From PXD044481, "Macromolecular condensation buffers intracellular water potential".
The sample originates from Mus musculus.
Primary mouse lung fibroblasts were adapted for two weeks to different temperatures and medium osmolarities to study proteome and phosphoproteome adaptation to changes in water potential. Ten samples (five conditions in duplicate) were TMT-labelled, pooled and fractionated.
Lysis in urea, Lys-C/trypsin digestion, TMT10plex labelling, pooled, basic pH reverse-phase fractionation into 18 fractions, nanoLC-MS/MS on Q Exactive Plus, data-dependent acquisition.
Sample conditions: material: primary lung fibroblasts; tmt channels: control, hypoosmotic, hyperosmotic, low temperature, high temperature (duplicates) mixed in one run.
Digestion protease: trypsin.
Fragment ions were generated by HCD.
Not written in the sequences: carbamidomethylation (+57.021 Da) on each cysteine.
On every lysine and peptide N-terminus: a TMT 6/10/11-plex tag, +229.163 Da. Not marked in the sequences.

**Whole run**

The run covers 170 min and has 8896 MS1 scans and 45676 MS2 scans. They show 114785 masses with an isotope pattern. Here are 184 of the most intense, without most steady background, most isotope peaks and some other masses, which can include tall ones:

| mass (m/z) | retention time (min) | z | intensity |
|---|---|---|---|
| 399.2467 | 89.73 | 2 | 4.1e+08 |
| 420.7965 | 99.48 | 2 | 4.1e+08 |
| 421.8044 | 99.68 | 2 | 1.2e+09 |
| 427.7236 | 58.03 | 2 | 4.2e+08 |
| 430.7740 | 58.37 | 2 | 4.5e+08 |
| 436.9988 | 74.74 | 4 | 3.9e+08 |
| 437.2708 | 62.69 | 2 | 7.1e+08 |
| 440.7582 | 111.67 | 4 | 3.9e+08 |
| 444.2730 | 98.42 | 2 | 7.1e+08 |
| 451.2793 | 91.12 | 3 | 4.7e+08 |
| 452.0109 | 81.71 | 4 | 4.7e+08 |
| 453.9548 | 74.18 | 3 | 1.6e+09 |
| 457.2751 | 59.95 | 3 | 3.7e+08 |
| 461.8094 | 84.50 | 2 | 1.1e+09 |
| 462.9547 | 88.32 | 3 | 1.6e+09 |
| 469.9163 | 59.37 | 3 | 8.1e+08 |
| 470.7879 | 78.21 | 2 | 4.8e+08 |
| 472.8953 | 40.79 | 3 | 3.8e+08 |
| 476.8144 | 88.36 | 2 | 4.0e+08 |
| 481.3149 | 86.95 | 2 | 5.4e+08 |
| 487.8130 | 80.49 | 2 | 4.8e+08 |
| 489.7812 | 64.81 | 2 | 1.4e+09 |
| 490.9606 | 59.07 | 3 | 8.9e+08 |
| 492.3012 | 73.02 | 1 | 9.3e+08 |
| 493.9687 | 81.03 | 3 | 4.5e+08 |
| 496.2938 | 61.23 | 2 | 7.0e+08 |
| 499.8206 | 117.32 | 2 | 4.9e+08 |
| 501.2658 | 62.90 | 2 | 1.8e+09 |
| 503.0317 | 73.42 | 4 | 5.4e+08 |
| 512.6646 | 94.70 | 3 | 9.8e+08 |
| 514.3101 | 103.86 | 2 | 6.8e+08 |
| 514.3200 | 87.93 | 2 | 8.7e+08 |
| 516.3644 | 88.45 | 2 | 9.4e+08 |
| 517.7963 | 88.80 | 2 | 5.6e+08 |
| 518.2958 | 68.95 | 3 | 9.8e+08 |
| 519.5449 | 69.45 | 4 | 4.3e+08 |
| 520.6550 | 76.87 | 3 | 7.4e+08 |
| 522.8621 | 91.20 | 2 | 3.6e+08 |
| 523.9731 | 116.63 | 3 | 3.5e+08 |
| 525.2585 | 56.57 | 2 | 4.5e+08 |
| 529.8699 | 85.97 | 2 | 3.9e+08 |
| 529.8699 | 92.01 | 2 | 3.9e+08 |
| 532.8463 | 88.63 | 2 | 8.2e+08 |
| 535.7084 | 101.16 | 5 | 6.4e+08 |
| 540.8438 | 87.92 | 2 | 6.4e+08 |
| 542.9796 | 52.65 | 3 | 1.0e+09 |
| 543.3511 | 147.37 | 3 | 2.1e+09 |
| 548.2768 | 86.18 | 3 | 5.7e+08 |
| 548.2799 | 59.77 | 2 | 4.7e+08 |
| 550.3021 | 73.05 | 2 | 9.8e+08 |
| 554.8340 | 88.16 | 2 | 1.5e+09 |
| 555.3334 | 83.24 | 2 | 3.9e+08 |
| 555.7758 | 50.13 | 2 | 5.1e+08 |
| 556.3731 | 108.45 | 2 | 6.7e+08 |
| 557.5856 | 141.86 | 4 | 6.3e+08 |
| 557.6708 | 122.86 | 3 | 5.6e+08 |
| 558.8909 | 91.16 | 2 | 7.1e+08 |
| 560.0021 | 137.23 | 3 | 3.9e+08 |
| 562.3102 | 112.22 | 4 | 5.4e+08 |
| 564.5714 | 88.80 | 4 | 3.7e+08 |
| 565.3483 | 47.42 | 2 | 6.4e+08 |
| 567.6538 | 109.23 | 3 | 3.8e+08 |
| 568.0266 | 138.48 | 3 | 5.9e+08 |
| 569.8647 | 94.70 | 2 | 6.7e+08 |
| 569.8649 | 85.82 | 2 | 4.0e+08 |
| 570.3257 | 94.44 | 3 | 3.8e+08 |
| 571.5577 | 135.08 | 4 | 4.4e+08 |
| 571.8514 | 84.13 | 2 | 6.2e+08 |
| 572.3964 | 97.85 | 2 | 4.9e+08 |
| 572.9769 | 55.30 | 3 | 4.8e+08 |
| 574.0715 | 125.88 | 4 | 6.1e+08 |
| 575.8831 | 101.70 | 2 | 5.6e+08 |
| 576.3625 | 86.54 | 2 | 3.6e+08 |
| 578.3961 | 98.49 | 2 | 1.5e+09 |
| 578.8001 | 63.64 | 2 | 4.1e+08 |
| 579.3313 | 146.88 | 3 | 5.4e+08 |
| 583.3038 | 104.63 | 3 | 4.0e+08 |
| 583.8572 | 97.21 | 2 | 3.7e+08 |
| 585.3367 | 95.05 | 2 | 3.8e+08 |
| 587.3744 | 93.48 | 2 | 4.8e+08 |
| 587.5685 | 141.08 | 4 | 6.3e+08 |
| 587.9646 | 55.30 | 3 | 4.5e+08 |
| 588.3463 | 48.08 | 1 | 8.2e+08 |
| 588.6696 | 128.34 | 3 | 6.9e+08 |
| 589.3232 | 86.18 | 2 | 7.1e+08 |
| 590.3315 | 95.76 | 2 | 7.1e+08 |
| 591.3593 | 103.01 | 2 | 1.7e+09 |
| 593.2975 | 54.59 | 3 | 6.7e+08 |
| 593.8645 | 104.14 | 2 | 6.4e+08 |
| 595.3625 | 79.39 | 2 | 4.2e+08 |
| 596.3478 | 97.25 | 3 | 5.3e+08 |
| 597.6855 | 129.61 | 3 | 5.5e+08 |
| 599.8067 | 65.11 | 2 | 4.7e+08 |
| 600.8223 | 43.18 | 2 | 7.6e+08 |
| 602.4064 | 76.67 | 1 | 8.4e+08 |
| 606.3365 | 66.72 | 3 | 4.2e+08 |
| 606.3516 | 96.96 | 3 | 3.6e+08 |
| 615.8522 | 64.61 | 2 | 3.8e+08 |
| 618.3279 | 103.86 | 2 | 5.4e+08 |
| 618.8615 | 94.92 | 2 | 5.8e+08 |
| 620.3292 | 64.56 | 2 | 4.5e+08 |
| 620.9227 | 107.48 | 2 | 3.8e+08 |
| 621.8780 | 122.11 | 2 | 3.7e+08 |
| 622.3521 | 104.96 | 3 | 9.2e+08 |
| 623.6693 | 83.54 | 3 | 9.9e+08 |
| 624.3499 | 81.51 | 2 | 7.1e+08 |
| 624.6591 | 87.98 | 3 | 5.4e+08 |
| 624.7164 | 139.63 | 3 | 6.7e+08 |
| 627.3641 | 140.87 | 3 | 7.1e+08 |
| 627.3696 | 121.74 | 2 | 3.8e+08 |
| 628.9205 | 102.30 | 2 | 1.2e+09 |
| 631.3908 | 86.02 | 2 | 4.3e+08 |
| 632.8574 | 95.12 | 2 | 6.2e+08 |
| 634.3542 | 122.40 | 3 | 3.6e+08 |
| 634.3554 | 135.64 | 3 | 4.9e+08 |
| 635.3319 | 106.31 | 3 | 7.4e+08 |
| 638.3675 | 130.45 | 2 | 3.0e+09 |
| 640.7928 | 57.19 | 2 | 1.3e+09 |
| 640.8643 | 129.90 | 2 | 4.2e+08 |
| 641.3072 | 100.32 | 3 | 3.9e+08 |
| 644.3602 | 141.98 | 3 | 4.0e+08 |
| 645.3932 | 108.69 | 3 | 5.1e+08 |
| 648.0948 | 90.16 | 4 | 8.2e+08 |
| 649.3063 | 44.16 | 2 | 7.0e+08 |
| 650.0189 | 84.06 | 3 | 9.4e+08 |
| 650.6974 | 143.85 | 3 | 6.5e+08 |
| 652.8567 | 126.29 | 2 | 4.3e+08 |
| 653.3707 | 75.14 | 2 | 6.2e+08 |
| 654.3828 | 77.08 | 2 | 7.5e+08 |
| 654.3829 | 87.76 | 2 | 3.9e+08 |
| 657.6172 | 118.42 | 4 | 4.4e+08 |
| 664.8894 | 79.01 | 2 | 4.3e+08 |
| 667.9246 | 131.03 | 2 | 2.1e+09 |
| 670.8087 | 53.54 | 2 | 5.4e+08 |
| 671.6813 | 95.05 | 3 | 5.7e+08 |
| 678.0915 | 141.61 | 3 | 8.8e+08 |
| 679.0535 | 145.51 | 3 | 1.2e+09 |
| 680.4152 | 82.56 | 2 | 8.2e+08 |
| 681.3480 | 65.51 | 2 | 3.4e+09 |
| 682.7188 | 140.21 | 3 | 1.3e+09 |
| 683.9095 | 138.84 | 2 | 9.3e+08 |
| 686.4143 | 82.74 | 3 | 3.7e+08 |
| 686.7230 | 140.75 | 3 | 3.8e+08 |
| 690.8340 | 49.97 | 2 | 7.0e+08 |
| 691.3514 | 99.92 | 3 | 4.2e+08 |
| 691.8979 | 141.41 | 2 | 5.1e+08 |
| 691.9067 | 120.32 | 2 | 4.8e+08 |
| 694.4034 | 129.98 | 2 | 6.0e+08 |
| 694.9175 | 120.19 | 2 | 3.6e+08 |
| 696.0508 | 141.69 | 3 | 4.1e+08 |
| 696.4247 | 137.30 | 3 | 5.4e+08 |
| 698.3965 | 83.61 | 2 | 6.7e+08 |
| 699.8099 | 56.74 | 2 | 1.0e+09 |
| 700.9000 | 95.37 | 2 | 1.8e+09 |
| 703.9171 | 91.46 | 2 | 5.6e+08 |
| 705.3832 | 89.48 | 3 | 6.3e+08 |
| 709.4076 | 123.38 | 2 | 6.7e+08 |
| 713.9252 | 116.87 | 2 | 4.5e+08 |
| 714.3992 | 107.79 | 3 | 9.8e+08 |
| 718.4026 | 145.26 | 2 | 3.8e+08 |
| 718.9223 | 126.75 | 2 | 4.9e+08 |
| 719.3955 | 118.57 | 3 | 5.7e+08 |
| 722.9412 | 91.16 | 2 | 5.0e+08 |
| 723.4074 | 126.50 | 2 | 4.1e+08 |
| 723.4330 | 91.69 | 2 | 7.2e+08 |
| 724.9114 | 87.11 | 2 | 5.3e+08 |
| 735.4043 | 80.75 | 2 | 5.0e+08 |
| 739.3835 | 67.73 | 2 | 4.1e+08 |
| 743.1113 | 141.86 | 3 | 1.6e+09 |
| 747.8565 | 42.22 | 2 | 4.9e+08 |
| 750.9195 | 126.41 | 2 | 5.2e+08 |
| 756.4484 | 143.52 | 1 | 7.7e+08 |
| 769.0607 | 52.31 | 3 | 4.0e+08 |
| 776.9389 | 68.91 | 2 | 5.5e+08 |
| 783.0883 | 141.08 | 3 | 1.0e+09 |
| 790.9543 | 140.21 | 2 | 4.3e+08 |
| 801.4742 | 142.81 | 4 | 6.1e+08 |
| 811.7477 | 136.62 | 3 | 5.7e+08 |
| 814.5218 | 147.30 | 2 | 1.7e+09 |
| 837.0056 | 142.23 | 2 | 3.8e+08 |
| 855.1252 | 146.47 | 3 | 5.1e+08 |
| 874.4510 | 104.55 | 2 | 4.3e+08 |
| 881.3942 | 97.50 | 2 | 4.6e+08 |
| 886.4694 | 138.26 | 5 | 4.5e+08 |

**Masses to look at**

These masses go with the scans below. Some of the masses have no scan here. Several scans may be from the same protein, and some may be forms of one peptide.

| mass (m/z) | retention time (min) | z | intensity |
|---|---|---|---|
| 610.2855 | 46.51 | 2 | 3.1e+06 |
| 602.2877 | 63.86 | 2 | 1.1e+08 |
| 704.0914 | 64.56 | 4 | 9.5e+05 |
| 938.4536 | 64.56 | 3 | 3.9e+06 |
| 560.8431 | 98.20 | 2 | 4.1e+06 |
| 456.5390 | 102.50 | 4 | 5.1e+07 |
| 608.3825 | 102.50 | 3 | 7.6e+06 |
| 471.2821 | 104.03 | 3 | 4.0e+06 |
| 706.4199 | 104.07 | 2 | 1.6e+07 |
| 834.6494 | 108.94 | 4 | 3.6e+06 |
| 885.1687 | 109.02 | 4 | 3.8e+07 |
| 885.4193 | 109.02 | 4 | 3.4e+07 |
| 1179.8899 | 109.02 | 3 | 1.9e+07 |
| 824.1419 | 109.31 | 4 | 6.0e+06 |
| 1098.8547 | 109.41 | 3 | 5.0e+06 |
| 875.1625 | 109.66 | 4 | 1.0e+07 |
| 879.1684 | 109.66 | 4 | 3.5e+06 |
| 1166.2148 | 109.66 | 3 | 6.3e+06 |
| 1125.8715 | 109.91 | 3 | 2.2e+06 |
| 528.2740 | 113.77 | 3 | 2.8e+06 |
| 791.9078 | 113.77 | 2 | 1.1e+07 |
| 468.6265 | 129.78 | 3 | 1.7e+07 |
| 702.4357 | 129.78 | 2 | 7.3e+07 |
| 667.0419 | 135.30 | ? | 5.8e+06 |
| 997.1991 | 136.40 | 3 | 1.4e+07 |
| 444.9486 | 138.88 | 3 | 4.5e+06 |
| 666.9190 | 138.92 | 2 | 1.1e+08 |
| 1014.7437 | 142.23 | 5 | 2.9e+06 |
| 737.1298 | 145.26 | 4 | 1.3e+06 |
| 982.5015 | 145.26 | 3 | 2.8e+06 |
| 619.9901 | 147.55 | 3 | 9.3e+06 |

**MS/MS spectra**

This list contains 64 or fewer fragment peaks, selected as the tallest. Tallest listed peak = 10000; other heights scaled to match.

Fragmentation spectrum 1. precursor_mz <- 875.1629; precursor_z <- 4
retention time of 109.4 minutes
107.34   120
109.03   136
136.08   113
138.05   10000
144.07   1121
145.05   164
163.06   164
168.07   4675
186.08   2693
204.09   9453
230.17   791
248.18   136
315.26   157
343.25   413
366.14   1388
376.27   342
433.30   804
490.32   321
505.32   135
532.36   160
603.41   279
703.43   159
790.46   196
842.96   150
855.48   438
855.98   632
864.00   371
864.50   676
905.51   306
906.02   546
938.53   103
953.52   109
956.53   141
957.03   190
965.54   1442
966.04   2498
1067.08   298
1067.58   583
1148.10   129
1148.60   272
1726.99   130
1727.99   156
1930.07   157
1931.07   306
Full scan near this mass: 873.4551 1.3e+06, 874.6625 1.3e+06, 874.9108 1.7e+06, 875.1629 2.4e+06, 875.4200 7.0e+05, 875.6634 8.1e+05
Peptide: LFLGNYSGNVGK with an N-glycan of about 1769 Da, composition not settled, taking the precursor as the M+2 isotope peak - 90%
From: Angiopoietin-related protein 7 (Angptl7, Q8R1Q3)
Fragment matches:
  136.08 immonium Y
  138.05 HexNAc fragment
  144.07 HexNAc fragment
  168.07 HexNAc-2H2O
  186.08 HexNAc-H2O
  204.09 HexNAc
  230.17 cleaved tag
  315.26 a1+
  343.25 b1+
  366.14 HexHexNAc
  376.27 y1+
  433.30 y2+
  490.32 b2+
  532.36 y3+
  603.41 b3+
  703.43 y5+
  790.46 y6+
  864.00 Y0++
  864.50 Y0++ M+1
  953.52 y7+
  965.54 Y1++
  966.04 Y1++ M+1
  1067.08 Y2++
  1067.58 Y2++ M+1
  1148.10 Y3++
  1148.60 Y3++ M+1
  1726.99 Y0+
  1727.99 Y0+ M+1
  1930.07 Y1+
  1931.07 Y1+ M+1

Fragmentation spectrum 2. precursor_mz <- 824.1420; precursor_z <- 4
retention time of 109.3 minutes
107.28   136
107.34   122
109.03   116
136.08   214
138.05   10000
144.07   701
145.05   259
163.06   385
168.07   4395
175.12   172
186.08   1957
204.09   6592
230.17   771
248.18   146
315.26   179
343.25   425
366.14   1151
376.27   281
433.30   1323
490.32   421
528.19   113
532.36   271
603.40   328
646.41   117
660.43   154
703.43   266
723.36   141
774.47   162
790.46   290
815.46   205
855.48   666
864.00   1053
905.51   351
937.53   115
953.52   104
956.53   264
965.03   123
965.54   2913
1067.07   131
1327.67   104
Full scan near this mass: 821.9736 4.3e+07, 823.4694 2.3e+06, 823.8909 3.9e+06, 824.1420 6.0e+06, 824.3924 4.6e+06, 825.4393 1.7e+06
Peptide: LFLGNYSGNVGK plus an N-glycan near 1566 Da; its composition is open, taking the precursor as the M+1 isotope peak - 90%
From: Angiopoietin-related protein 7 (Angptl7, Q8R1Q3)
Fragment matches:
  136.08 immonium Y
  138.05 HexNAc fragment
  144.07 HexNAc fragment
  168.07 HexNAc-2H2O
  186.08 HexNAc-H2O
  204.09 HexNAc
  230.17 cleaved tag
  315.26 a1+
  343.25 b1+
  366.14 HexHexNAc
  376.27 y1+
  433.30 y2+
  490.32 b2+
  528.19 Hex2HexNAc
  532.36 y3+
  603.40 b3+
  646.41 y4+
  660.43 b4+
  703.43 y5+
  774.47 b5+
  790.46 y6+
  864.00 Y0++
  937.53 b6+
  953.52 y7+
  965.54 Y1++
  1067.07 Y2++

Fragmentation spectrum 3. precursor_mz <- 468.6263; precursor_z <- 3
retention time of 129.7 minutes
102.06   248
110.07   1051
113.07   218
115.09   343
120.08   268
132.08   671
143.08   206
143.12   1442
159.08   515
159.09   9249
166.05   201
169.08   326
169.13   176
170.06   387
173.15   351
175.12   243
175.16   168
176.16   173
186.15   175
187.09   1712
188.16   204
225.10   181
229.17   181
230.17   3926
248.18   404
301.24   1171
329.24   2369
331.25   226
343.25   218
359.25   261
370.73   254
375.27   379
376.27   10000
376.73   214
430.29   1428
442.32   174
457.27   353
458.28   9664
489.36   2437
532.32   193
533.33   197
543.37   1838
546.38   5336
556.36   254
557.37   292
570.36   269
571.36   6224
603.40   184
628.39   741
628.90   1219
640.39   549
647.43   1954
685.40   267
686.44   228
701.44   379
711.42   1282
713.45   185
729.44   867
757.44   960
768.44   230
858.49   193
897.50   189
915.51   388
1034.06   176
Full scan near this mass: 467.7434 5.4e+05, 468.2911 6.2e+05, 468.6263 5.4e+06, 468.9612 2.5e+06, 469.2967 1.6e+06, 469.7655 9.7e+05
Peptide: VELWTGIK - 99%
From: Selenoprotein H (Selenoh, Q3UQA7)
Fragment matches:
  102.06 immonium E
  159.08 internal-TG
  159.09 immonium W
  230.17 cleaved tag
  301.24 a1+
  329.24 b1+
  359.25 y1-NH3+
  376.27 y1+
  430.29 a2+
  458.28 b2+
  489.36 y2+
  543.37 a3+
  546.38 y3+
  571.36 b3+
  647.43 y4+
  729.44 a4+
  757.44 b4+
  858.49 b5+
  897.50 b6-H2O+
  915.51 b6+

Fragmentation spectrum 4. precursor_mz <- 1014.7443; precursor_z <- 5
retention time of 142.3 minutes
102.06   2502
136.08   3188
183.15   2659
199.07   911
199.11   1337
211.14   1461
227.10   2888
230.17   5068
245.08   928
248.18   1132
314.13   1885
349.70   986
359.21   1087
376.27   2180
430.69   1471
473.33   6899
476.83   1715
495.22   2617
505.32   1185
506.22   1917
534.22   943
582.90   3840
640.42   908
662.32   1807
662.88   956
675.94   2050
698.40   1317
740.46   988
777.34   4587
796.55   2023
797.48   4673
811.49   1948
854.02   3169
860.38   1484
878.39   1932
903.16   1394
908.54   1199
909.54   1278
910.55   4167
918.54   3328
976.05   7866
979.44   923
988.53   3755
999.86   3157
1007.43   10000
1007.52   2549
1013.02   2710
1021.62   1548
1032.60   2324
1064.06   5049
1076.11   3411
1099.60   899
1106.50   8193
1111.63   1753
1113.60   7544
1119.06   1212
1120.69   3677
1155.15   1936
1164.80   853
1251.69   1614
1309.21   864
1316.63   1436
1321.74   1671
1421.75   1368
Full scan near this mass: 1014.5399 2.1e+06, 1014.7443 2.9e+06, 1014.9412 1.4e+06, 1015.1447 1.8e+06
Peptide: ESSEDTEVPLPNKEIVPESGYSASIDEINEADLVRPLLPK selected as M+2 - 99%
From: Protein SON (Son, Q9QX47)
Fragment matches:
  102.06 immonium E
  136.08 immonium Y
  183.15 internal-PL-CO
  199.11 internal-PE-CO
  211.14 internal-PL
  227.10 internal-PE
  230.17 cleaved tag
  245.08 internal-ED
  314.13 internal-PES
  359.21 b1+
  376.27 y1+
  473.33 y2+
  476.83 y6++
  534.22 internal-PESGY
  582.90 y8++
  640.42 y9++
  662.32 b4+
  675.94 y10++
  698.40 internal-PNKE
  740.46 y11++
  777.34 b5+
  796.55 y5+
  797.48 y12++
  811.49 internal-PNKEI
  854.02 y13++
  860.38 b6-H2O+
  878.39 b6+
  908.54 internal-PLPNKE
  909.54 y14-H2O++
  910.55 internal-PNKEIV
  918.54 y14++
  976.05 y15++
  979.44 a7+
  1007.43 b7+
  1007.52 b14++
  1032.60 y16++
  1064.06 b15++
  1076.11 y17++
  1106.50 b8+
  1111.63 y18++
  1113.60 b16++
  1155.15 y19++
  1164.80 y8+
  1316.63 b10+
  1421.75 y24++

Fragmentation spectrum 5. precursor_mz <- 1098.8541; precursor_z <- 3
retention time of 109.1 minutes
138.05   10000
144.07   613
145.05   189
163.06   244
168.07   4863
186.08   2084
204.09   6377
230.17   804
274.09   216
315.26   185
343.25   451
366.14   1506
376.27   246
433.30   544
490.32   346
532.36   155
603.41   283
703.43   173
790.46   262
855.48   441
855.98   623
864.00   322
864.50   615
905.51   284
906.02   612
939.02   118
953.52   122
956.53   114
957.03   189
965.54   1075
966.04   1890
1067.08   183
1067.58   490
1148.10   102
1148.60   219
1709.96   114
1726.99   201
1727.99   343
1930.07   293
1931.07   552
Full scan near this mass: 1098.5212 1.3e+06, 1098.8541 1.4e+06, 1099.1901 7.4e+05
Peptide: LFLGNYSGNVGK, glycosylated (about 1566 Da of glycan, composition uncertain), taking the precursor as the M+2 isotope peak - 90%
From: Angiopoietin-related protein 7 (Angptl7, Q8R1Q3)
Fragment matches:
  138.05 HexNAc fragment
  144.07 HexNAc fragment
  168.07 HexNAc-2H2O
  186.08 HexNAc-H2O
  204.09 HexNAc
  230.17 cleaved tag
  315.26 a1+
  343.25 b1+
  366.14 HexHexNAc
  376.27 y1+
  433.30 y2+
  490.32 b2+
  532.36 y3+
  603.41 b3+
  703.43 y5+
  790.46 y6+
  864.00 Y0++
  864.50 Y0++ M+1
  953.52 y7+
  965.54 Y1++
  966.04 Y1++ M+1
  1067.08 Y2++
  1148.10 Y3++
  1148.60 Y3++ M+1
  1726.99 Y0+
  1727.99 Y0+ M+1
  1930.07 Y1+
  1931.07 Y1+ M+1

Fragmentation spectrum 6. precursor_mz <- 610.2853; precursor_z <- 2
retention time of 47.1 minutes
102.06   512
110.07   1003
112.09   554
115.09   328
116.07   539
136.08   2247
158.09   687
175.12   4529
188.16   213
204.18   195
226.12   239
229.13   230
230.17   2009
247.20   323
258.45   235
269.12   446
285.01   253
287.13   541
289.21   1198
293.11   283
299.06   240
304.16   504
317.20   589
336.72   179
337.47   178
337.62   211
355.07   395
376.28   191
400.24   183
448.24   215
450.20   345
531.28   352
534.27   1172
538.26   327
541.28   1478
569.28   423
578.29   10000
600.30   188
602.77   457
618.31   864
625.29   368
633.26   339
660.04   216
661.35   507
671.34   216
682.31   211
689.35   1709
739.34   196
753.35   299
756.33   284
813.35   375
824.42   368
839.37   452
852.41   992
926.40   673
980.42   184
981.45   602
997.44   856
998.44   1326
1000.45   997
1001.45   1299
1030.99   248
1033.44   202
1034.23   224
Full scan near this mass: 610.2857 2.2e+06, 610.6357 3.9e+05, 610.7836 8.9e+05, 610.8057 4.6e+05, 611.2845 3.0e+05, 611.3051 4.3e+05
Peptide: SMM[+15.9949]SAYER - 55%; SM[+15.9949]MSAYER - 45%
From: Protein SON (Son, Q9QX47)
Fragment matches, taking the likeliest candidate:
  102.06 immonium E
  112.09 immonium R-NH3
  136.08 immonium Y
  158.09 y1-NH3+
  175.12 y1+
  230.17 cleaved tag
  287.13 y2-NH3+
  289.21 a1+
  304.16 y2+
  317.20 b1+
  448.24 b2+
  450.20 y3-NH3+
  531.28 b3-CH4SO+
  538.26 y4+
  578.29 precursor-CH4SO++
  618.31 b4-CH4SO+
  625.29 y5+
  682.31 b4+
  689.35 b5-CH4SO+
  753.35 b5+
  839.37 y7-CH4SO+
  852.41 b6-CH4SO+
  981.45 b7-CH4SO+

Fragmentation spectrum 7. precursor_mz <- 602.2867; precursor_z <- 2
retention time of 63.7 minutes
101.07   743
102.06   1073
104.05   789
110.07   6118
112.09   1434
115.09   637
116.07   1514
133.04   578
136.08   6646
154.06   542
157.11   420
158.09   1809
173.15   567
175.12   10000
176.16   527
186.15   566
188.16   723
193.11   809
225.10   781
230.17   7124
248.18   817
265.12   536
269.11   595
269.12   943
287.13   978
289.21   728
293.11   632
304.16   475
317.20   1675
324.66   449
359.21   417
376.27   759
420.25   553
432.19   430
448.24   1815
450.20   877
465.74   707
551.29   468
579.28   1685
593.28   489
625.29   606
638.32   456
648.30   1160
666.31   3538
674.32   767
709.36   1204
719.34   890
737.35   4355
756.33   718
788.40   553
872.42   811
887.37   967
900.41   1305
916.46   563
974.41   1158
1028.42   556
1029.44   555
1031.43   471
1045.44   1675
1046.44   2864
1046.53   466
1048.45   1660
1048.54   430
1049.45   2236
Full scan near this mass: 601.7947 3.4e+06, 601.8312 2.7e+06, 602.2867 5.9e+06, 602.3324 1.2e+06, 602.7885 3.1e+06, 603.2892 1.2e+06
Peptide: SMMSAYER - 99%
From: Protein SON (Son, Q9QX47)
Fragment matches:
  102.06 immonium E
  104.05 immonium M
  112.09 immonium R-NH3
  136.08 immonium Y
  157.11 y1-H2O+
  158.09 y1-NH3+
  175.12 y1+
  230.17 cleaved tag
  265.12 internal-YE-CO
  287.13 y2-NH3+
  289.21 a1+
  293.11 internal-YE
  304.16 y2+
  317.20 b1+
  420.25 a2+
  448.24 b2+
  450.20 y3-NH3+
  551.29 a3+
  579.28 b3+
  593.28 precursor-H2O++
  625.29 y5+
  638.32 a4+
  648.30 b4-H2O+
  666.31 b4+
  709.36 a5+
  719.34 b5-H2O+
  737.35 b5+
  756.33 y6+
  872.42 a6+
  887.37 y7+
  900.41 b6+

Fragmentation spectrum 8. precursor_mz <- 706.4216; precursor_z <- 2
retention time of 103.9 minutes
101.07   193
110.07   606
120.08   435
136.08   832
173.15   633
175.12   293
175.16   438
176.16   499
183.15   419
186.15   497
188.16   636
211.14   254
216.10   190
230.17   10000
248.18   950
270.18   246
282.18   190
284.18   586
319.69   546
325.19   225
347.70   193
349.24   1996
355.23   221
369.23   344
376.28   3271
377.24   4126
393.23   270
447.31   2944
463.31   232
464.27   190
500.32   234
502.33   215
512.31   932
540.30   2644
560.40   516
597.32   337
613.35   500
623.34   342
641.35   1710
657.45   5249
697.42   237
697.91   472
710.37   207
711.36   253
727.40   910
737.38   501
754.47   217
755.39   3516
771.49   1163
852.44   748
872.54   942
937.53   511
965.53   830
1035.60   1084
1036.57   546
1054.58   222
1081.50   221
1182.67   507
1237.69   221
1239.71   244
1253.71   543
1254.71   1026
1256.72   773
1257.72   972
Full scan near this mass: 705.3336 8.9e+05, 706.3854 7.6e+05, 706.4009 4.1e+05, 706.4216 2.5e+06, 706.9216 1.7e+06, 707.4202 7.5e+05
Peptide: FYTNPIAK - 99%
From: Nuclear pore complex protein Nup98-Nup96 (Nup98, Q6PFD9)
Fragment matches:
  120.08 immonium F
  136.08 immonium Y
  183.15 internal-PI-CO
  211.14 internal-PI
  216.10 internal-TN
  230.17 cleaved tag
  282.18 internal-PIA
  325.19 internal-NPI
  349.24 a1+
  376.28 y1+
  377.24 b1+
  447.31 y2+
  512.31 a2+
  540.30 b2+
  560.40 y3+
  613.35 a3+
  623.34 b3-H2O+
  641.35 b3+
  657.45 y4+
  697.42 precursor-H2O++
  697.91 precursor-NH3++
  727.40 a4+
  737.38 b4-H2O+
  754.47 y5-NH3+
  755.39 b4+
  771.49 y5+
  852.44 b5+
  872.54 y6+
  937.53 a6+
  965.53 b6+
  1035.60 y7+
  1036.57 b7+

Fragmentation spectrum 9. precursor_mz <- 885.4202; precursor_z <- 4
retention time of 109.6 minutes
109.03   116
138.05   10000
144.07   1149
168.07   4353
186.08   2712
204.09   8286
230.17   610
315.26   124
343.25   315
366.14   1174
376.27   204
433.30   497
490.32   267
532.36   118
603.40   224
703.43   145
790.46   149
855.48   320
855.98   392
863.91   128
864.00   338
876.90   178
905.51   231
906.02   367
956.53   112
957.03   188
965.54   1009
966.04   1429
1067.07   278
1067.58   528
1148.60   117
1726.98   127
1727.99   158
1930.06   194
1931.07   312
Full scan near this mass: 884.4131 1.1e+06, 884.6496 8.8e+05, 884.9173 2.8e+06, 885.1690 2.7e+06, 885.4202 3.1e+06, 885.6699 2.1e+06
Peptide: LFLGNYSGNVGK, glycosylated (about 1810 Da of glycan, composition uncertain), taking the precursor as the M+2 isotope peak - 90%
From: Angiopoietin-related protein 7 (Angptl7, Q8R1Q3)
Fragment matches:
  138.05 HexNAc fragment
  144.07 HexNAc fragment
  168.07 HexNAc-2H2O
  186.08 HexNAc-H2O
  204.09 HexNAc
  230.17 cleaved tag
  315.26 a1+
  343.25 b1+
  366.14 HexHexNAc
  376.27 y1+
  433.30 y2+
  490.32 b2+
  532.36 y3+
  603.40 b3+
  703.43 y5+
  790.46 y6+
  864.00 Y0++
  965.54 Y1++
  966.04 Y1++ M+1
  1067.07 Y2++
  1067.58 Y2++ M+1
  1726.98 Y0+
  1727.99 Y0+ M+1
  1930.06 Y1+
  1931.07 Y1+ M+1

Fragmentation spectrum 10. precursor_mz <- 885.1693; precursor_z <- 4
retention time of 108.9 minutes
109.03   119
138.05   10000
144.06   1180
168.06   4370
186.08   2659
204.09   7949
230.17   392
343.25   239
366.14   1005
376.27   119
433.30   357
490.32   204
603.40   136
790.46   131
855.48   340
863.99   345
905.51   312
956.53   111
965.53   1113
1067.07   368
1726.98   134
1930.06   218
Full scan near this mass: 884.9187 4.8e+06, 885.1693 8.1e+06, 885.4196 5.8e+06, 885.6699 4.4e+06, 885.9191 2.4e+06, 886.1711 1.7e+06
Peptide: LFLGNYSGNVGK with an N-glycan of about 1810 Da, composition not settled, taking the precursor as the M+1 isotope peak - 90%
From: Angiopoietin-related protein 7 (Angptl7, Q8R1Q3)
Fragment matches:
  138.05 HexNAc fragment
  144.06 HexNAc fragment
  168.06 HexNAc-2H2O
  186.08 HexNAc-H2O
  204.09 HexNAc
  230.17 cleaved tag
  343.25 b1+
  366.14 HexHexNAc
  376.27 y1+
  433.30 y2+
  490.32 b2+
  603.40 b3+
  790.46 y6+
  863.99 Y0++
  965.53 Y1++
  1067.07 Y2++
  1726.98 Y0+
  1930.06 Y1+

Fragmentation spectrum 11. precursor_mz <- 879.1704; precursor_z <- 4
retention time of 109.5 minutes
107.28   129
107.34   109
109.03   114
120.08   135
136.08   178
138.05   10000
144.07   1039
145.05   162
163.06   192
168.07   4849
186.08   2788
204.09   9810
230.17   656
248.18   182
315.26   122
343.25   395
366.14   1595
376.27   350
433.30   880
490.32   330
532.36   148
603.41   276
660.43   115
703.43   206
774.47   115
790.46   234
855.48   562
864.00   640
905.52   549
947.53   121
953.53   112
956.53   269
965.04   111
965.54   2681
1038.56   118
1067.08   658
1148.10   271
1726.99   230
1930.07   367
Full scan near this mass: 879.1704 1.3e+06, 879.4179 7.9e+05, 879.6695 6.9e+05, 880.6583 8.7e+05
Peptide: LFLGNYSGNVGK, glycosylated (about 1785 Da of glycan, composition uncertain), taking the precursor as the M+2 isotope peak - 90%
From: Angiopoietin-related protein 7 (Angptl7, Q8R1Q3)
Fragment matches:
  120.08 immonium F
  136.08 immonium Y
  138.05 HexNAc fragment
  144.07 HexNAc fragment
  168.07 HexNAc-2H2O
  186.08 HexNAc-H2O
  204.09 HexNAc
  230.17 cleaved tag
  315.26 a1+
  343.25 b1+
  366.14 HexHexNAc
  376.27 y1+
  433.30 y2+
  490.32 b2+
  532.36 y3+
  603.41 b3+
  660.43 b4+
  703.43 y5+
  774.47 b5+
  790.46 y6+
  864.00 Y0++
  953.53 y7+
  965.54 Y1++
  1067.08 Y2++
  1148.10 Y3++
  1726.99 Y0+
  1930.07 Y1+

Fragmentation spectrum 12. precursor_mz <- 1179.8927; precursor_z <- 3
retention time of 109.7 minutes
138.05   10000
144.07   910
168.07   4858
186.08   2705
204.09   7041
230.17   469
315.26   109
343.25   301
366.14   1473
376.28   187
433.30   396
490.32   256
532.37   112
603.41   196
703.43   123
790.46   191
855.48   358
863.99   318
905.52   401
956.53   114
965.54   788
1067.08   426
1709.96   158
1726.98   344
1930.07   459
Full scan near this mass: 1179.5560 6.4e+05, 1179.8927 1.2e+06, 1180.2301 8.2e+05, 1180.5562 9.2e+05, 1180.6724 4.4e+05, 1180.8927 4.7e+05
Peptide: LFLGNYSGNVGK, glycosylated (about 1810 Da of glycan, composition uncertain), taking the precursor as the M+1 isotope peak - 90%
From: Angiopoietin-related protein 7 (Angptl7, Q8R1Q3)
Fragment matches:
  138.05 HexNAc fragment
  144.07 HexNAc fragment
  168.07 HexNAc-2H2O
  186.08 HexNAc-H2O
  204.09 HexNAc
  230.17 cleaved tag
  315.26 a1+
  343.25 b1+
  366.14 HexHexNAc
  376.28 y1+
  433.30 y2+
  490.32 b2+
  532.37 y3+
  603.41 b3+
  703.43 y5+
  790.46 y6+
  863.99 Y0++
  965.54 Y1++
  1067.08 Y2++
  1726.98 Y0+
  1930.07 Y1+

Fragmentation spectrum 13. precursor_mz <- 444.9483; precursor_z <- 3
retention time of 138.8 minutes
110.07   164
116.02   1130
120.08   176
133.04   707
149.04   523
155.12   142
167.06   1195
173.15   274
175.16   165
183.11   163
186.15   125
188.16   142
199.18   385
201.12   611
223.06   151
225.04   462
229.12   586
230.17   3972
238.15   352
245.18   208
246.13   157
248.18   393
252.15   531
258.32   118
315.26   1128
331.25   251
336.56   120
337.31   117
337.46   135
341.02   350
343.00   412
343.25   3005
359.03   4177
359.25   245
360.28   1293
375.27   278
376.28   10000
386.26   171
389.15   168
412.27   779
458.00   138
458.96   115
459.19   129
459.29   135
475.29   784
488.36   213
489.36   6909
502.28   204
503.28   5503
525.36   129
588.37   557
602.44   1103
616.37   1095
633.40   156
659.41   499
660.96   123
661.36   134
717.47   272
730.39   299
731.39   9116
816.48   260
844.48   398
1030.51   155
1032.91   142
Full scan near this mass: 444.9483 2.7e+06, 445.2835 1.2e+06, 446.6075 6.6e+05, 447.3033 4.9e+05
Peptide: LCLDLLK - 80%; ICLDILK - 20%
From: Zinc finger protein ubi-d4 (Dpf2, Q61103) (or a close relative)
Fragment matches, taking the likeliest candidate:
  133.04 immonium C(cam)
  201.12 internal-LD-CO
  229.12 internal-LD
  230.17 cleaved tag
  245.18 y2++
  315.26 a1+
  343.25 b1+
  359.25 y1-NH3+
  376.28 y1+
  389.15 internal-CLD
  475.29 a2+
  489.36 y2+
  503.28 b2+
  588.37 a3+
  602.44 y3+
  616.37 b3+
  717.47 y4+
  731.39 b4+
  816.48 a5+
  844.48 b5+

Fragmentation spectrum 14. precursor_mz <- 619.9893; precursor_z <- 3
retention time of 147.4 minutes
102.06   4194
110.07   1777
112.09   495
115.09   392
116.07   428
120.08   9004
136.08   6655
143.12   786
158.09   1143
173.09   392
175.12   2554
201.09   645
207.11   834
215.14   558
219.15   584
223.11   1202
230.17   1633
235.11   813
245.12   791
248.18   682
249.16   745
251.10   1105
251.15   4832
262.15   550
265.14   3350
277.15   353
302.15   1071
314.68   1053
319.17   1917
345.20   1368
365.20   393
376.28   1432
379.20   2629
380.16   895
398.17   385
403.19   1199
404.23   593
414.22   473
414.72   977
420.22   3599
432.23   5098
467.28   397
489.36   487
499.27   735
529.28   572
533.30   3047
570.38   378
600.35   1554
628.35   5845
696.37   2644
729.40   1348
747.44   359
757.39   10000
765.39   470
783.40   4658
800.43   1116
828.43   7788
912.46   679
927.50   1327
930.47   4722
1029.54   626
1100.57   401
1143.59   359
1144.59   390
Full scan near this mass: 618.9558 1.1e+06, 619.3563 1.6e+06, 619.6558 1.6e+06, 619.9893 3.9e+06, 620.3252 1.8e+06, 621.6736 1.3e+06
Peptide: DSPVEAVFSYLTGSR selected as M+1 - 99%
From: Nuclear pore complex protein Nup98-Nup96 (Nup98, Q6PFD9)
Fragment matches:
  102.06 immonium E
  112.09 immonium R-NH3
  120.08 immonium F
  136.08 immonium Y
  158.09 y1-NH3+
  173.09 internal-EA-CO
  175.12 y1+
  201.09 internal-EA
  207.11 internal-FS-CO
  215.14 internal-LT
  223.11 internal-SY-CO
  230.17 cleaved tag
  235.11 internal-FS
  245.12 y2-NH3+
  249.16 internal-YL-CO
  251.10 internal-SY
  262.15 y2+
  277.15 internal-YL
  302.15 y3-NH3+
  319.17 y3+
  345.20 b1+
  380.16 internal-FSY-H2O
  398.17 internal-FSY
  403.19 y4-NH3+
  404.23 a2+
  414.22 b2-H2O+
  420.22 y4+
  432.23 b2+
  529.28 b3+
  533.30 y5+
  600.35 a4+
  628.35 b4+
  696.37 y6+
  729.40 a5+
  757.39 b5+
  765.39 y7-H2O+
  783.40 y7+
  800.43 a6+
  828.43 b6+
  912.46 y8-H2O+
  927.50 b7+
  930.47 y8+
  1029.54 y9+
  1100.57 y10+
  1143.59 b9-H2O+
  1144.59 b9-H2O+ M+1

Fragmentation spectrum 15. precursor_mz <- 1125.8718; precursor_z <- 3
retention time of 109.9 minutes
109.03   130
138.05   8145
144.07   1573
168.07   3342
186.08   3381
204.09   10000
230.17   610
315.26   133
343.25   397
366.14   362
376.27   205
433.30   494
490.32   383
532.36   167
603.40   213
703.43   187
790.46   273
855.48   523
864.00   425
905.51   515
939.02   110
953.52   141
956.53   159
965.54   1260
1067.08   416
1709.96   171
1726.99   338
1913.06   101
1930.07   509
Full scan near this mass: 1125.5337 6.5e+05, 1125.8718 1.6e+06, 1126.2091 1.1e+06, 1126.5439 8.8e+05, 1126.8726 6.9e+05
Peptide: LFLGNYSGNVGK with an N-glycan of about 1648 Da, composition not settled, taking the precursor as the M+1 isotope peak - 90%
From: Angiopoietin-related protein 7 (Angptl7, Q8R1Q3)
Fragment matches:
  138.05 HexNAc fragment
  144.07 HexNAc fragment
  168.07 HexNAc-2H2O
  186.08 HexNAc-H2O
  204.09 HexNAc
  230.17 cleaved tag
  315.26 a1+
  343.25 b1+
  366.14 HexHexNAc
  376.27 y1+
  433.30 y2+
  490.32 b2+
  532.36 y3+
  603.40 b3+
  703.43 y5+
  790.46 y6+
  864.00 Y0++
  953.52 y7+
  965.54 Y1++
  1067.08 Y2++
  1726.99 Y0+
  1930.07 Y1+

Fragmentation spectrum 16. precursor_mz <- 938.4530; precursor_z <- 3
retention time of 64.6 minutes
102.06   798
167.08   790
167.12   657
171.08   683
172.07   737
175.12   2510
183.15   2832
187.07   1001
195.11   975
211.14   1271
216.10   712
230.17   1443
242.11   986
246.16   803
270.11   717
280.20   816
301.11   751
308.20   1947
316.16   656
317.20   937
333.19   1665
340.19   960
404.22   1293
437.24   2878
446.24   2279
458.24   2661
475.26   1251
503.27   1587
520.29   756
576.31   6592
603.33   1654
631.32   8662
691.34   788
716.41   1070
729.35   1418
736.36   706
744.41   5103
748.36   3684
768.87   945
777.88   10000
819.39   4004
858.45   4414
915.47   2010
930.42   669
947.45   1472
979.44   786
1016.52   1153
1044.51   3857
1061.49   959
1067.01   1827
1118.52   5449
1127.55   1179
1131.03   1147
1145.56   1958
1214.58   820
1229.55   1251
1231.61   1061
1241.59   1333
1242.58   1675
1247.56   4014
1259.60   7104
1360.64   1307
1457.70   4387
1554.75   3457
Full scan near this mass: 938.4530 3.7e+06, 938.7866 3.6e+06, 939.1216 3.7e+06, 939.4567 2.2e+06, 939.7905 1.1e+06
Peptide: SEGQLNGETNPPIEGNQAGDTAASAR - 99%
From: Protein SON (Son, Q9QX47)
Fragment matches:
  102.06 immonium E
  167.12 internal-PP-CO
  172.07 internal-NG
  175.12 y1+
  183.15 internal-PI-CO
  187.07 internal-EG
  195.11 internal-PP
  211.14 internal-PI
  216.10 internal-TN
  230.17 cleaved tag
  246.16 y2+
  301.11 internal-NGE
  308.20 internal-PPI
  316.16 y3-NH3+
  317.20 b1+
  333.19 y3+
  340.19 internal-PIE
  404.22 y4+
  437.24 internal-PPIE
  446.24 b2+
  458.24 y5-NH3+
  475.26 y5+
  503.27 b3+
  576.31 y6+
  603.33 a4+
  631.32 b4+
  691.34 y7+
  716.41 a5+
  729.35 y15++
  744.41 b5+
  748.36 y8+
  768.87 y16-H2O++
  777.88 y16++
  819.39 y9+
  858.45 b6+
  915.47 b7+
  930.42 y10-NH3+
  947.45 y10+
  1016.52 a8+
  1044.51 b8+
  1061.49 y11+
  1118.52 y12+
  1127.55 b9-H2O+
  1145.56 b9+
  1229.55 y13-H2O+
  1231.61 a10+
  1241.59 b10-H2O+
  1242.58 b10-NH3+
  1247.56 y13+
  1259.60 b10+
  1360.64 y14+
  1457.70 y15+
  1554.75 y16+

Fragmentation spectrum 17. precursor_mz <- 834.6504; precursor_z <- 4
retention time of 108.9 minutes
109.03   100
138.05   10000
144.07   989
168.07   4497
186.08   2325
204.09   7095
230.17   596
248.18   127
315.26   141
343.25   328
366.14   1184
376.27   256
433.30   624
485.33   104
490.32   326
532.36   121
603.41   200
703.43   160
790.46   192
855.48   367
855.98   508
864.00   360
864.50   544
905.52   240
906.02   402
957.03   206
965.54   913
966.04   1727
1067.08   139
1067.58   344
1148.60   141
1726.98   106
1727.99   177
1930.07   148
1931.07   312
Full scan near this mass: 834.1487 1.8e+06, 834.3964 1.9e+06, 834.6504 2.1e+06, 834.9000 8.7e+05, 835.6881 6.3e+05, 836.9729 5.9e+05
Peptide: LFLGNYSGNVGK, glycosylated (about 1607 Da of glycan, composition uncertain), taking the precursor as the M+2 isotope peak - 90%
From: Angiopoietin-related protein 7 (Angptl7, Q8R1Q3)
Fragment matches:
  138.05 HexNAc fragment
  144.07 HexNAc fragment
  168.07 HexNAc-2H2O
  186.08 HexNAc-H2O
  204.09 HexNAc
  230.17 cleaved tag
  315.26 a1+
  343.25 b1+
  366.14 HexHexNAc
  376.27 y1+
  433.30 y2+
  490.32 b2+
  532.36 y3+
  603.41 b3+
  703.43 y5+
  790.46 y6+
  864.00 Y0++
  864.50 Y0++ M+1
  965.54 Y1++
  966.04 Y1++ M+1
  1067.08 Y2++
  1067.58 y8+
  1726.98 Y0+
  1727.99 Y0+ M+1
  1930.07 Y1+
  1931.07 Y1+ M+1

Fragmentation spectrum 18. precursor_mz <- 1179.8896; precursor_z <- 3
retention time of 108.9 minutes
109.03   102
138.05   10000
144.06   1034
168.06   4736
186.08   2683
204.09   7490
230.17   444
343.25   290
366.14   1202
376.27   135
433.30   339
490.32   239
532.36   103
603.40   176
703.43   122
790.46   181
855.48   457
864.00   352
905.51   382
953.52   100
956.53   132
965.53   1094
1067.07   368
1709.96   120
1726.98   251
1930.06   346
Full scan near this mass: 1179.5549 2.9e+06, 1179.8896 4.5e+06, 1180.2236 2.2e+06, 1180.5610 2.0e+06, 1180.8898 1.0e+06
Peptide: LFLGNYSGNVGK, glycosylated (about 1810 Da of glycan, composition uncertain), taking the precursor as the M+1 isotope peak - 90%
From: Angiopoietin-related protein 7 (Angptl7, Q8R1Q3)
Fragment matches:
  138.05 HexNAc fragment
  144.06 HexNAc fragment
  168.06 HexNAc-2H2O
  186.08 HexNAc-H2O
  204.09 HexNAc
  230.17 cleaved tag
  343.25 b1+
  366.14 HexHexNAc
  376.27 y1+
  433.30 y2+
  490.32 b2+
  532.36 y3+
  603.40 b3+
  703.43 y5+
  790.46 y6+
  864.00 Y0++
  953.52 y7+
  965.53 Y1++
  1067.07 Y2++
  1726.98 Y0+
  1930.06 Y1+

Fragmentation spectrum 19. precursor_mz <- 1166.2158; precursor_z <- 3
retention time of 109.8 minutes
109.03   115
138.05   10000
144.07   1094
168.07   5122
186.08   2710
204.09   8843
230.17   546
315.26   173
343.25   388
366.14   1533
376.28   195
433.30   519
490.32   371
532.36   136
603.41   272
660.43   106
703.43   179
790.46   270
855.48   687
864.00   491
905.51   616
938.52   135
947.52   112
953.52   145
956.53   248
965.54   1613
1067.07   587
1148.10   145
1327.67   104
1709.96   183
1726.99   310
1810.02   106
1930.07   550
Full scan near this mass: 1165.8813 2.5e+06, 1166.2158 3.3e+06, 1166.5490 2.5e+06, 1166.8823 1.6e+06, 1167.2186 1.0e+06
Peptide: LFLGNYSGNVGK, glycosylated (about 1769 Da of glycan, composition uncertain), taking the precursor as the M+1 isotope peak - 90%
From: Angiopoietin-related protein 7 (Angptl7, Q8R1Q3)
Fragment matches:
  138.05 HexNAc fragment
  144.07 HexNAc fragment
  168.07 HexNAc-2H2O
  186.08 HexNAc-H2O
  204.09 HexNAc
  230.17 cleaved tag
  315.26 a1+
  343.25 b1+
  366.14 HexHexNAc
  376.28 y1+
  433.30 y2+
  490.32 b2+
  532.36 y3+
  603.41 b3+
  660.43 b4+
  703.43 y5+
  790.46 y6+
  864.00 Y0++
  953.52 y7+
  965.54 Y1++
  1067.07 Y2++
  1148.10 Y3++
  1726.99 Y0+
  1930.07 Y1+

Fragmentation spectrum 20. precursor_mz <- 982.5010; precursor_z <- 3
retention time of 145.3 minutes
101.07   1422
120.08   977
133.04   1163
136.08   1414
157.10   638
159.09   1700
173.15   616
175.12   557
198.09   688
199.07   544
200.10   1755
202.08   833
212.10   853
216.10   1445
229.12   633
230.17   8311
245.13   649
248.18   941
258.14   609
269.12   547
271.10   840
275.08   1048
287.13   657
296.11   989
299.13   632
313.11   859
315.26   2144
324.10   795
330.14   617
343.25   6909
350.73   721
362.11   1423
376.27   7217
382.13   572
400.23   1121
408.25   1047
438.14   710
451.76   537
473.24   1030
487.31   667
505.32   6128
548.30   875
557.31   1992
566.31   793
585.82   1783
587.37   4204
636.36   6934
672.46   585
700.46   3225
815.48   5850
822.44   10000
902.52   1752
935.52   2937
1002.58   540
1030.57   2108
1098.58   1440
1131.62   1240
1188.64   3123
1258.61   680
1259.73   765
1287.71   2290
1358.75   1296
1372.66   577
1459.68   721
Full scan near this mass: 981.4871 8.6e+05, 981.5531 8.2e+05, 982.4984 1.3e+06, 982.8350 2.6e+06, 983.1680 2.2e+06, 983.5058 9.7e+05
Peptide: LPFLDSQTGVAQSNCYIWMEK - 99%
From: Zinc finger protein ubi-d4 (Dpf2, Q61103)
Fragment matches:
  101.07 immonium Q
  120.08 immonium F
  133.04 immonium C(cam)
  136.08 immonium Y
  157.10 internal-GV
  159.09 immonium W
  198.09 internal-SQ-H2O
  200.10 internal-AQ
  202.08 internal-SN
  216.10 internal-SQ
  229.12 internal-LD
  230.17 cleaved tag
  245.13 internal-PF
  258.14 internal-TGV
  269.12 internal-QTG-H2O
  275.08 internal-NC
  287.13 internal-QTG
  296.11 internal-CY-CO
  315.26 a1+
  324.10 internal-CY
  330.14 internal-QSN
  343.25 b1+
  362.11 internal-SNC
  376.27 y1+
  438.14 internal-NCY
  473.24 internal-PFLD
  487.31 y2-H2O+
  505.32 y2+
  587.37 b3+
  636.36 y3+
  672.46 a4+
  700.46 b4+
  815.48 b5+
  822.44 y4+
  902.52 b6+
  935.52 y5+
  1002.58 a7+
  1030.57 b7+
  1098.58 y6+
  1131.62 b8+
  1188.64 b9+
  1258.61 y7+
  1287.71 b10+
  1358.75 b11+
  1372.66 y8+
  1459.68 y9+

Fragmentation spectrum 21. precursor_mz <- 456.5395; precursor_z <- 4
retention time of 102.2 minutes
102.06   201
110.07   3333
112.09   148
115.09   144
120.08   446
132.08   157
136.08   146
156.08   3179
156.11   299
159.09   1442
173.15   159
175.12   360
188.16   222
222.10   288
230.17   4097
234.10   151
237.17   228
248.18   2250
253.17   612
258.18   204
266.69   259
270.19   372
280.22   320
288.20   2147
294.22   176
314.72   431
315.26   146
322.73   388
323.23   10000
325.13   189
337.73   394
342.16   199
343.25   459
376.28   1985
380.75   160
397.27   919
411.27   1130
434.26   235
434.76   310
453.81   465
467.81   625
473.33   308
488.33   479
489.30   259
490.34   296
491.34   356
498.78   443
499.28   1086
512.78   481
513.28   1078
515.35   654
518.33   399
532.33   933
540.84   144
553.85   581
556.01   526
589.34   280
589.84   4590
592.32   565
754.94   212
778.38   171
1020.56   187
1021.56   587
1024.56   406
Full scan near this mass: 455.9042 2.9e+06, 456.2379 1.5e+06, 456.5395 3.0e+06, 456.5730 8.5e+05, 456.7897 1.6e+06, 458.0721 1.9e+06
Peptide: KSFLEDIRK - 99%
From: 6-phosphogluconate dehydrogenase, decarboxylating (Pgd, Q9DCD0)
Fragment matches:
  102.06 immonium E
  112.09 immonium R-NH3
  120.08 immonium F
  230.17 cleaved tag
  258.18 y2-NH3++
  266.69 y2++
  270.19 internal-IR
  294.22 b1++
  314.72 y3-NH3++
  323.23 y3++
  337.73 b2++
  376.28 y1+
  380.75 y4++
  411.27 b3++
  467.81 b4++
  515.35 y2-NH3+
  532.33 b5++
  589.84 b6++

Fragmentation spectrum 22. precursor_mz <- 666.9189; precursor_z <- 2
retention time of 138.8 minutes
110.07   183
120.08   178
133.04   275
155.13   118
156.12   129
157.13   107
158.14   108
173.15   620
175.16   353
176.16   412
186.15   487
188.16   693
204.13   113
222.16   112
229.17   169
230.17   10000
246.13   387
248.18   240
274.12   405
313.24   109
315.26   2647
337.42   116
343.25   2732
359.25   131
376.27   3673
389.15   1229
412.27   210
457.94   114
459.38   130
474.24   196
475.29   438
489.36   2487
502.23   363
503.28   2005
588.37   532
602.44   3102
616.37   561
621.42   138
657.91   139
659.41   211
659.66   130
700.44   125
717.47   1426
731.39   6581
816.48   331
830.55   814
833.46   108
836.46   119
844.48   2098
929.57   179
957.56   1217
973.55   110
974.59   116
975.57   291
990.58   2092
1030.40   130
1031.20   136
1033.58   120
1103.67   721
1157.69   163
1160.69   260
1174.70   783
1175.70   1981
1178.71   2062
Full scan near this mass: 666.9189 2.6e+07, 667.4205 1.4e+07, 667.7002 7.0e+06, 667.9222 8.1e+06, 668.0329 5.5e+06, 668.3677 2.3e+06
Peptide: LCLDLLK - 80%; ICLDILK - 20%
From: Zinc finger protein ubi-d4 (Dpf2, Q61103) (or a close relative)
Fragment matches, taking the likeliest candidate:
  133.04 immonium C(cam)
  230.17 cleaved tag
  246.13 internal-CL-CO
  274.12 internal-CL
  315.26 a1+
  343.25 b1+
  359.25 y1-NH3+
  376.27 y1+
  389.15 internal-CLD
  475.29 a2+
  489.36 y2+
  502.23 internal-CLDL
  503.28 b2+
  588.37 a3+
  602.44 y3+
  616.37 b3+
  657.91 precursor-H2O++
  700.44 y4-NH3+
  717.47 y4+
  731.39 b4+
  816.48 a5+
  830.55 y5+
  844.48 b5+
  929.57 a6+
  957.56 b6+
  973.55 y6-NH3+
  990.58 y6+

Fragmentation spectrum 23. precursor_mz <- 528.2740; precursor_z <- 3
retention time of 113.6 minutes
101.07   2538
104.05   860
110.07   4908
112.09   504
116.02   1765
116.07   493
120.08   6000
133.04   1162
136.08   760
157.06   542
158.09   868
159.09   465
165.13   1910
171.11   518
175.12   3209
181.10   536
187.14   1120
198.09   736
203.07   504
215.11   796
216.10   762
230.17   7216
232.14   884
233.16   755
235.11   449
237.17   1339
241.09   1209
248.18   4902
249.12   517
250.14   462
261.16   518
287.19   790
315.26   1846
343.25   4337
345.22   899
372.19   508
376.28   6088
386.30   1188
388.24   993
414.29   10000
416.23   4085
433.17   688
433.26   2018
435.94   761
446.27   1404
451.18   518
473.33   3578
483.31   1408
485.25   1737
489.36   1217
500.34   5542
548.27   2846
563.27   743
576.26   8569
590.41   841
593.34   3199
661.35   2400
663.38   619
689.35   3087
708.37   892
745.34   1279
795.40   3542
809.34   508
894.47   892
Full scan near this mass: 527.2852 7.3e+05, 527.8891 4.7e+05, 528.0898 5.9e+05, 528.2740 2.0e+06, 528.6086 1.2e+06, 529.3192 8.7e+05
Peptide: GECIVSDFTIGR - 99%
From: Nuclear pore complex protein Nup98-Nup96 (Nup98, Q6PFD9)
Fragment matches:
  112.09 immonium R-NH3
  120.08 immonium F
  133.04 immonium C(cam)
  158.09 y1-NH3+
  175.12 y1+
  215.11 y2-NH3+
  230.17 cleaved tag
  232.14 y2+
  287.19 b1+
  345.22 y3+
  388.24 a2+
  416.23 b2+
  446.27 y4+
  451.18 internal-SDFT
  548.27 a3+
  576.26 b3+
  593.34 y5+
  661.35 a4+
  689.35 b4+
  708.37 y6+
  795.40 y7+
  894.47 y8+

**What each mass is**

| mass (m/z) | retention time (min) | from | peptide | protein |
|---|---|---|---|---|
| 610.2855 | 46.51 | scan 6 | SMM[+15.9949]SAYER (site uncertain) | Son |
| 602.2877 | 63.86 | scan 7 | SMMSAYER | Son |
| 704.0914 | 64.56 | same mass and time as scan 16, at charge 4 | SEGQLNGETNPPIEGNQAGDTAASAR | Son |
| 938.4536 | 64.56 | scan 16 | SEGQLNGETNPPIEGNQAGDTAASAR | Son |
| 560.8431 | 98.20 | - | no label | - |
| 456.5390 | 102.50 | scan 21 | KSFLEDIRK | Pgd |
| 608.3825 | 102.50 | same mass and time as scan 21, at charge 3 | KSFLEDIRK | Pgd |
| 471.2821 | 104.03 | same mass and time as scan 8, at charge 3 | FYTNPIAK | Nup98 |
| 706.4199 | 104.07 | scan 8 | FYTNPIAK | Nup98 |
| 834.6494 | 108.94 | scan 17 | LFLGNYSGNVGK plus an N-glycan near 1607 Da; its composition is open, taking the precursor as the M+2 isotope peak | Angptl7 |
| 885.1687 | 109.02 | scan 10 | LFLGNYSGNVGK with an N-glycan of about 1810 Da, composition not settled, taking the precursor as the M+1 isotope peak | Angptl7 |
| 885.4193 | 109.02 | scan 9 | LFLGNYSGNVGK with an N-glycan of about 1810 Da, composition not settled, taking the precursor as the M+2 isotope peak | Angptl7 |
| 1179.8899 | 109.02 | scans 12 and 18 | LFLGNYSGNVGK with an N-glycan of about 1810 Da, composition not settled, taking the precursor as the M+1 isotope peak | Angptl7 |
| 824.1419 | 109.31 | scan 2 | LFLGNYSGNVGK carrying about 1566 Da of N-glycan of unsettled composition, taking the precursor as the M+1 isotope peak | Angptl7 |
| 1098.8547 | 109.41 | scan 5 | LFLGNYSGNVGK, glycosylated (about 1566 Da of glycan, composition uncertain), taking the precursor as the M+2 isotope peak | Angptl7 |
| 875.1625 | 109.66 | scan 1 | LFLGNYSGNVGK plus an N-glycan near 1769 Da; its composition is open, taking the precursor as the M+2 isotope peak | Angptl7 |
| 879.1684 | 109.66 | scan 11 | LFLGNYSGNVGK with an N-glycan of about 1785 Da, composition not settled, taking the precursor as the M+2 isotope peak | Angptl7 |
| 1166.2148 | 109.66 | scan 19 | LFLGNYSGNVGK with an N-glycan of about 1769 Da, composition not settled, taking the precursor as the M+1 isotope peak | Angptl7 |
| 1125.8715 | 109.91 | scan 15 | LFLGNYSGNVGK with an N-glycan of about 1648 Da, composition not settled, taking the precursor as the M+1 isotope peak | Angptl7 |
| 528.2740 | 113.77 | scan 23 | GECIVSDFTIGR | Nup98 |
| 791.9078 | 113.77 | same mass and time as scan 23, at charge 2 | GECIVSDFTIGR | Nup98 |
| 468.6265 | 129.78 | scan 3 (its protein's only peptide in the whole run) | VELWTGIK | Selenoh (rests on one peptide) |
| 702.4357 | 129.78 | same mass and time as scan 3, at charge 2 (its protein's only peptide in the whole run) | VELWTGIK | Selenoh (rests on one peptide) |
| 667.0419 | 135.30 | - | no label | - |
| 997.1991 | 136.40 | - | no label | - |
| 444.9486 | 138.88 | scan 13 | LCLDLLK (I or L uncertain) | Dpf2 (or a close relative) |
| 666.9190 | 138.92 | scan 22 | LCLDLLK (I or L uncertain) | Dpf2 (or a close relative) |
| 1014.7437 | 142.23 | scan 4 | ESSEDTEVPLPNKEIVPESGYSASIDEINEADLVRPLLPK selected as M+2 | Son |
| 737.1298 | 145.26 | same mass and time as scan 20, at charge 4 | LPFLDSQTGVAQSNCYIWMEK | Dpf2 |
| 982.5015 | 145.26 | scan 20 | LPFLDSQTGVAQSNCYIWMEK | Dpf2 |
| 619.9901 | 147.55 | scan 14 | DSPVEAVFSYLTGSR selected as M+1 | Nup98 |

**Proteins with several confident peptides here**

- Scans 4, 6, 7 and 16: 3 peptides of Protein SON (Son, Q9QX47). These scans cover residues 29-54, 1027-1034 and 1726-1765 of its 2444 residues.
- Scans 8, 14 and 23: 3 peptides of Nuclear pore complex protein Nup98-Nup96 (Nup98, Q6PFD9). These scans cover residues 658-665, 758-769 and 1327-1341 of its 1816 residues.
- Scans 13, 20 and 22: 2 peptides of Zinc finger protein ubi-d4 (Dpf2, Q61103). These scans cover residues 39-59 and 373-379 of its 391 residues. 1 of the peptides could also come from a close relative.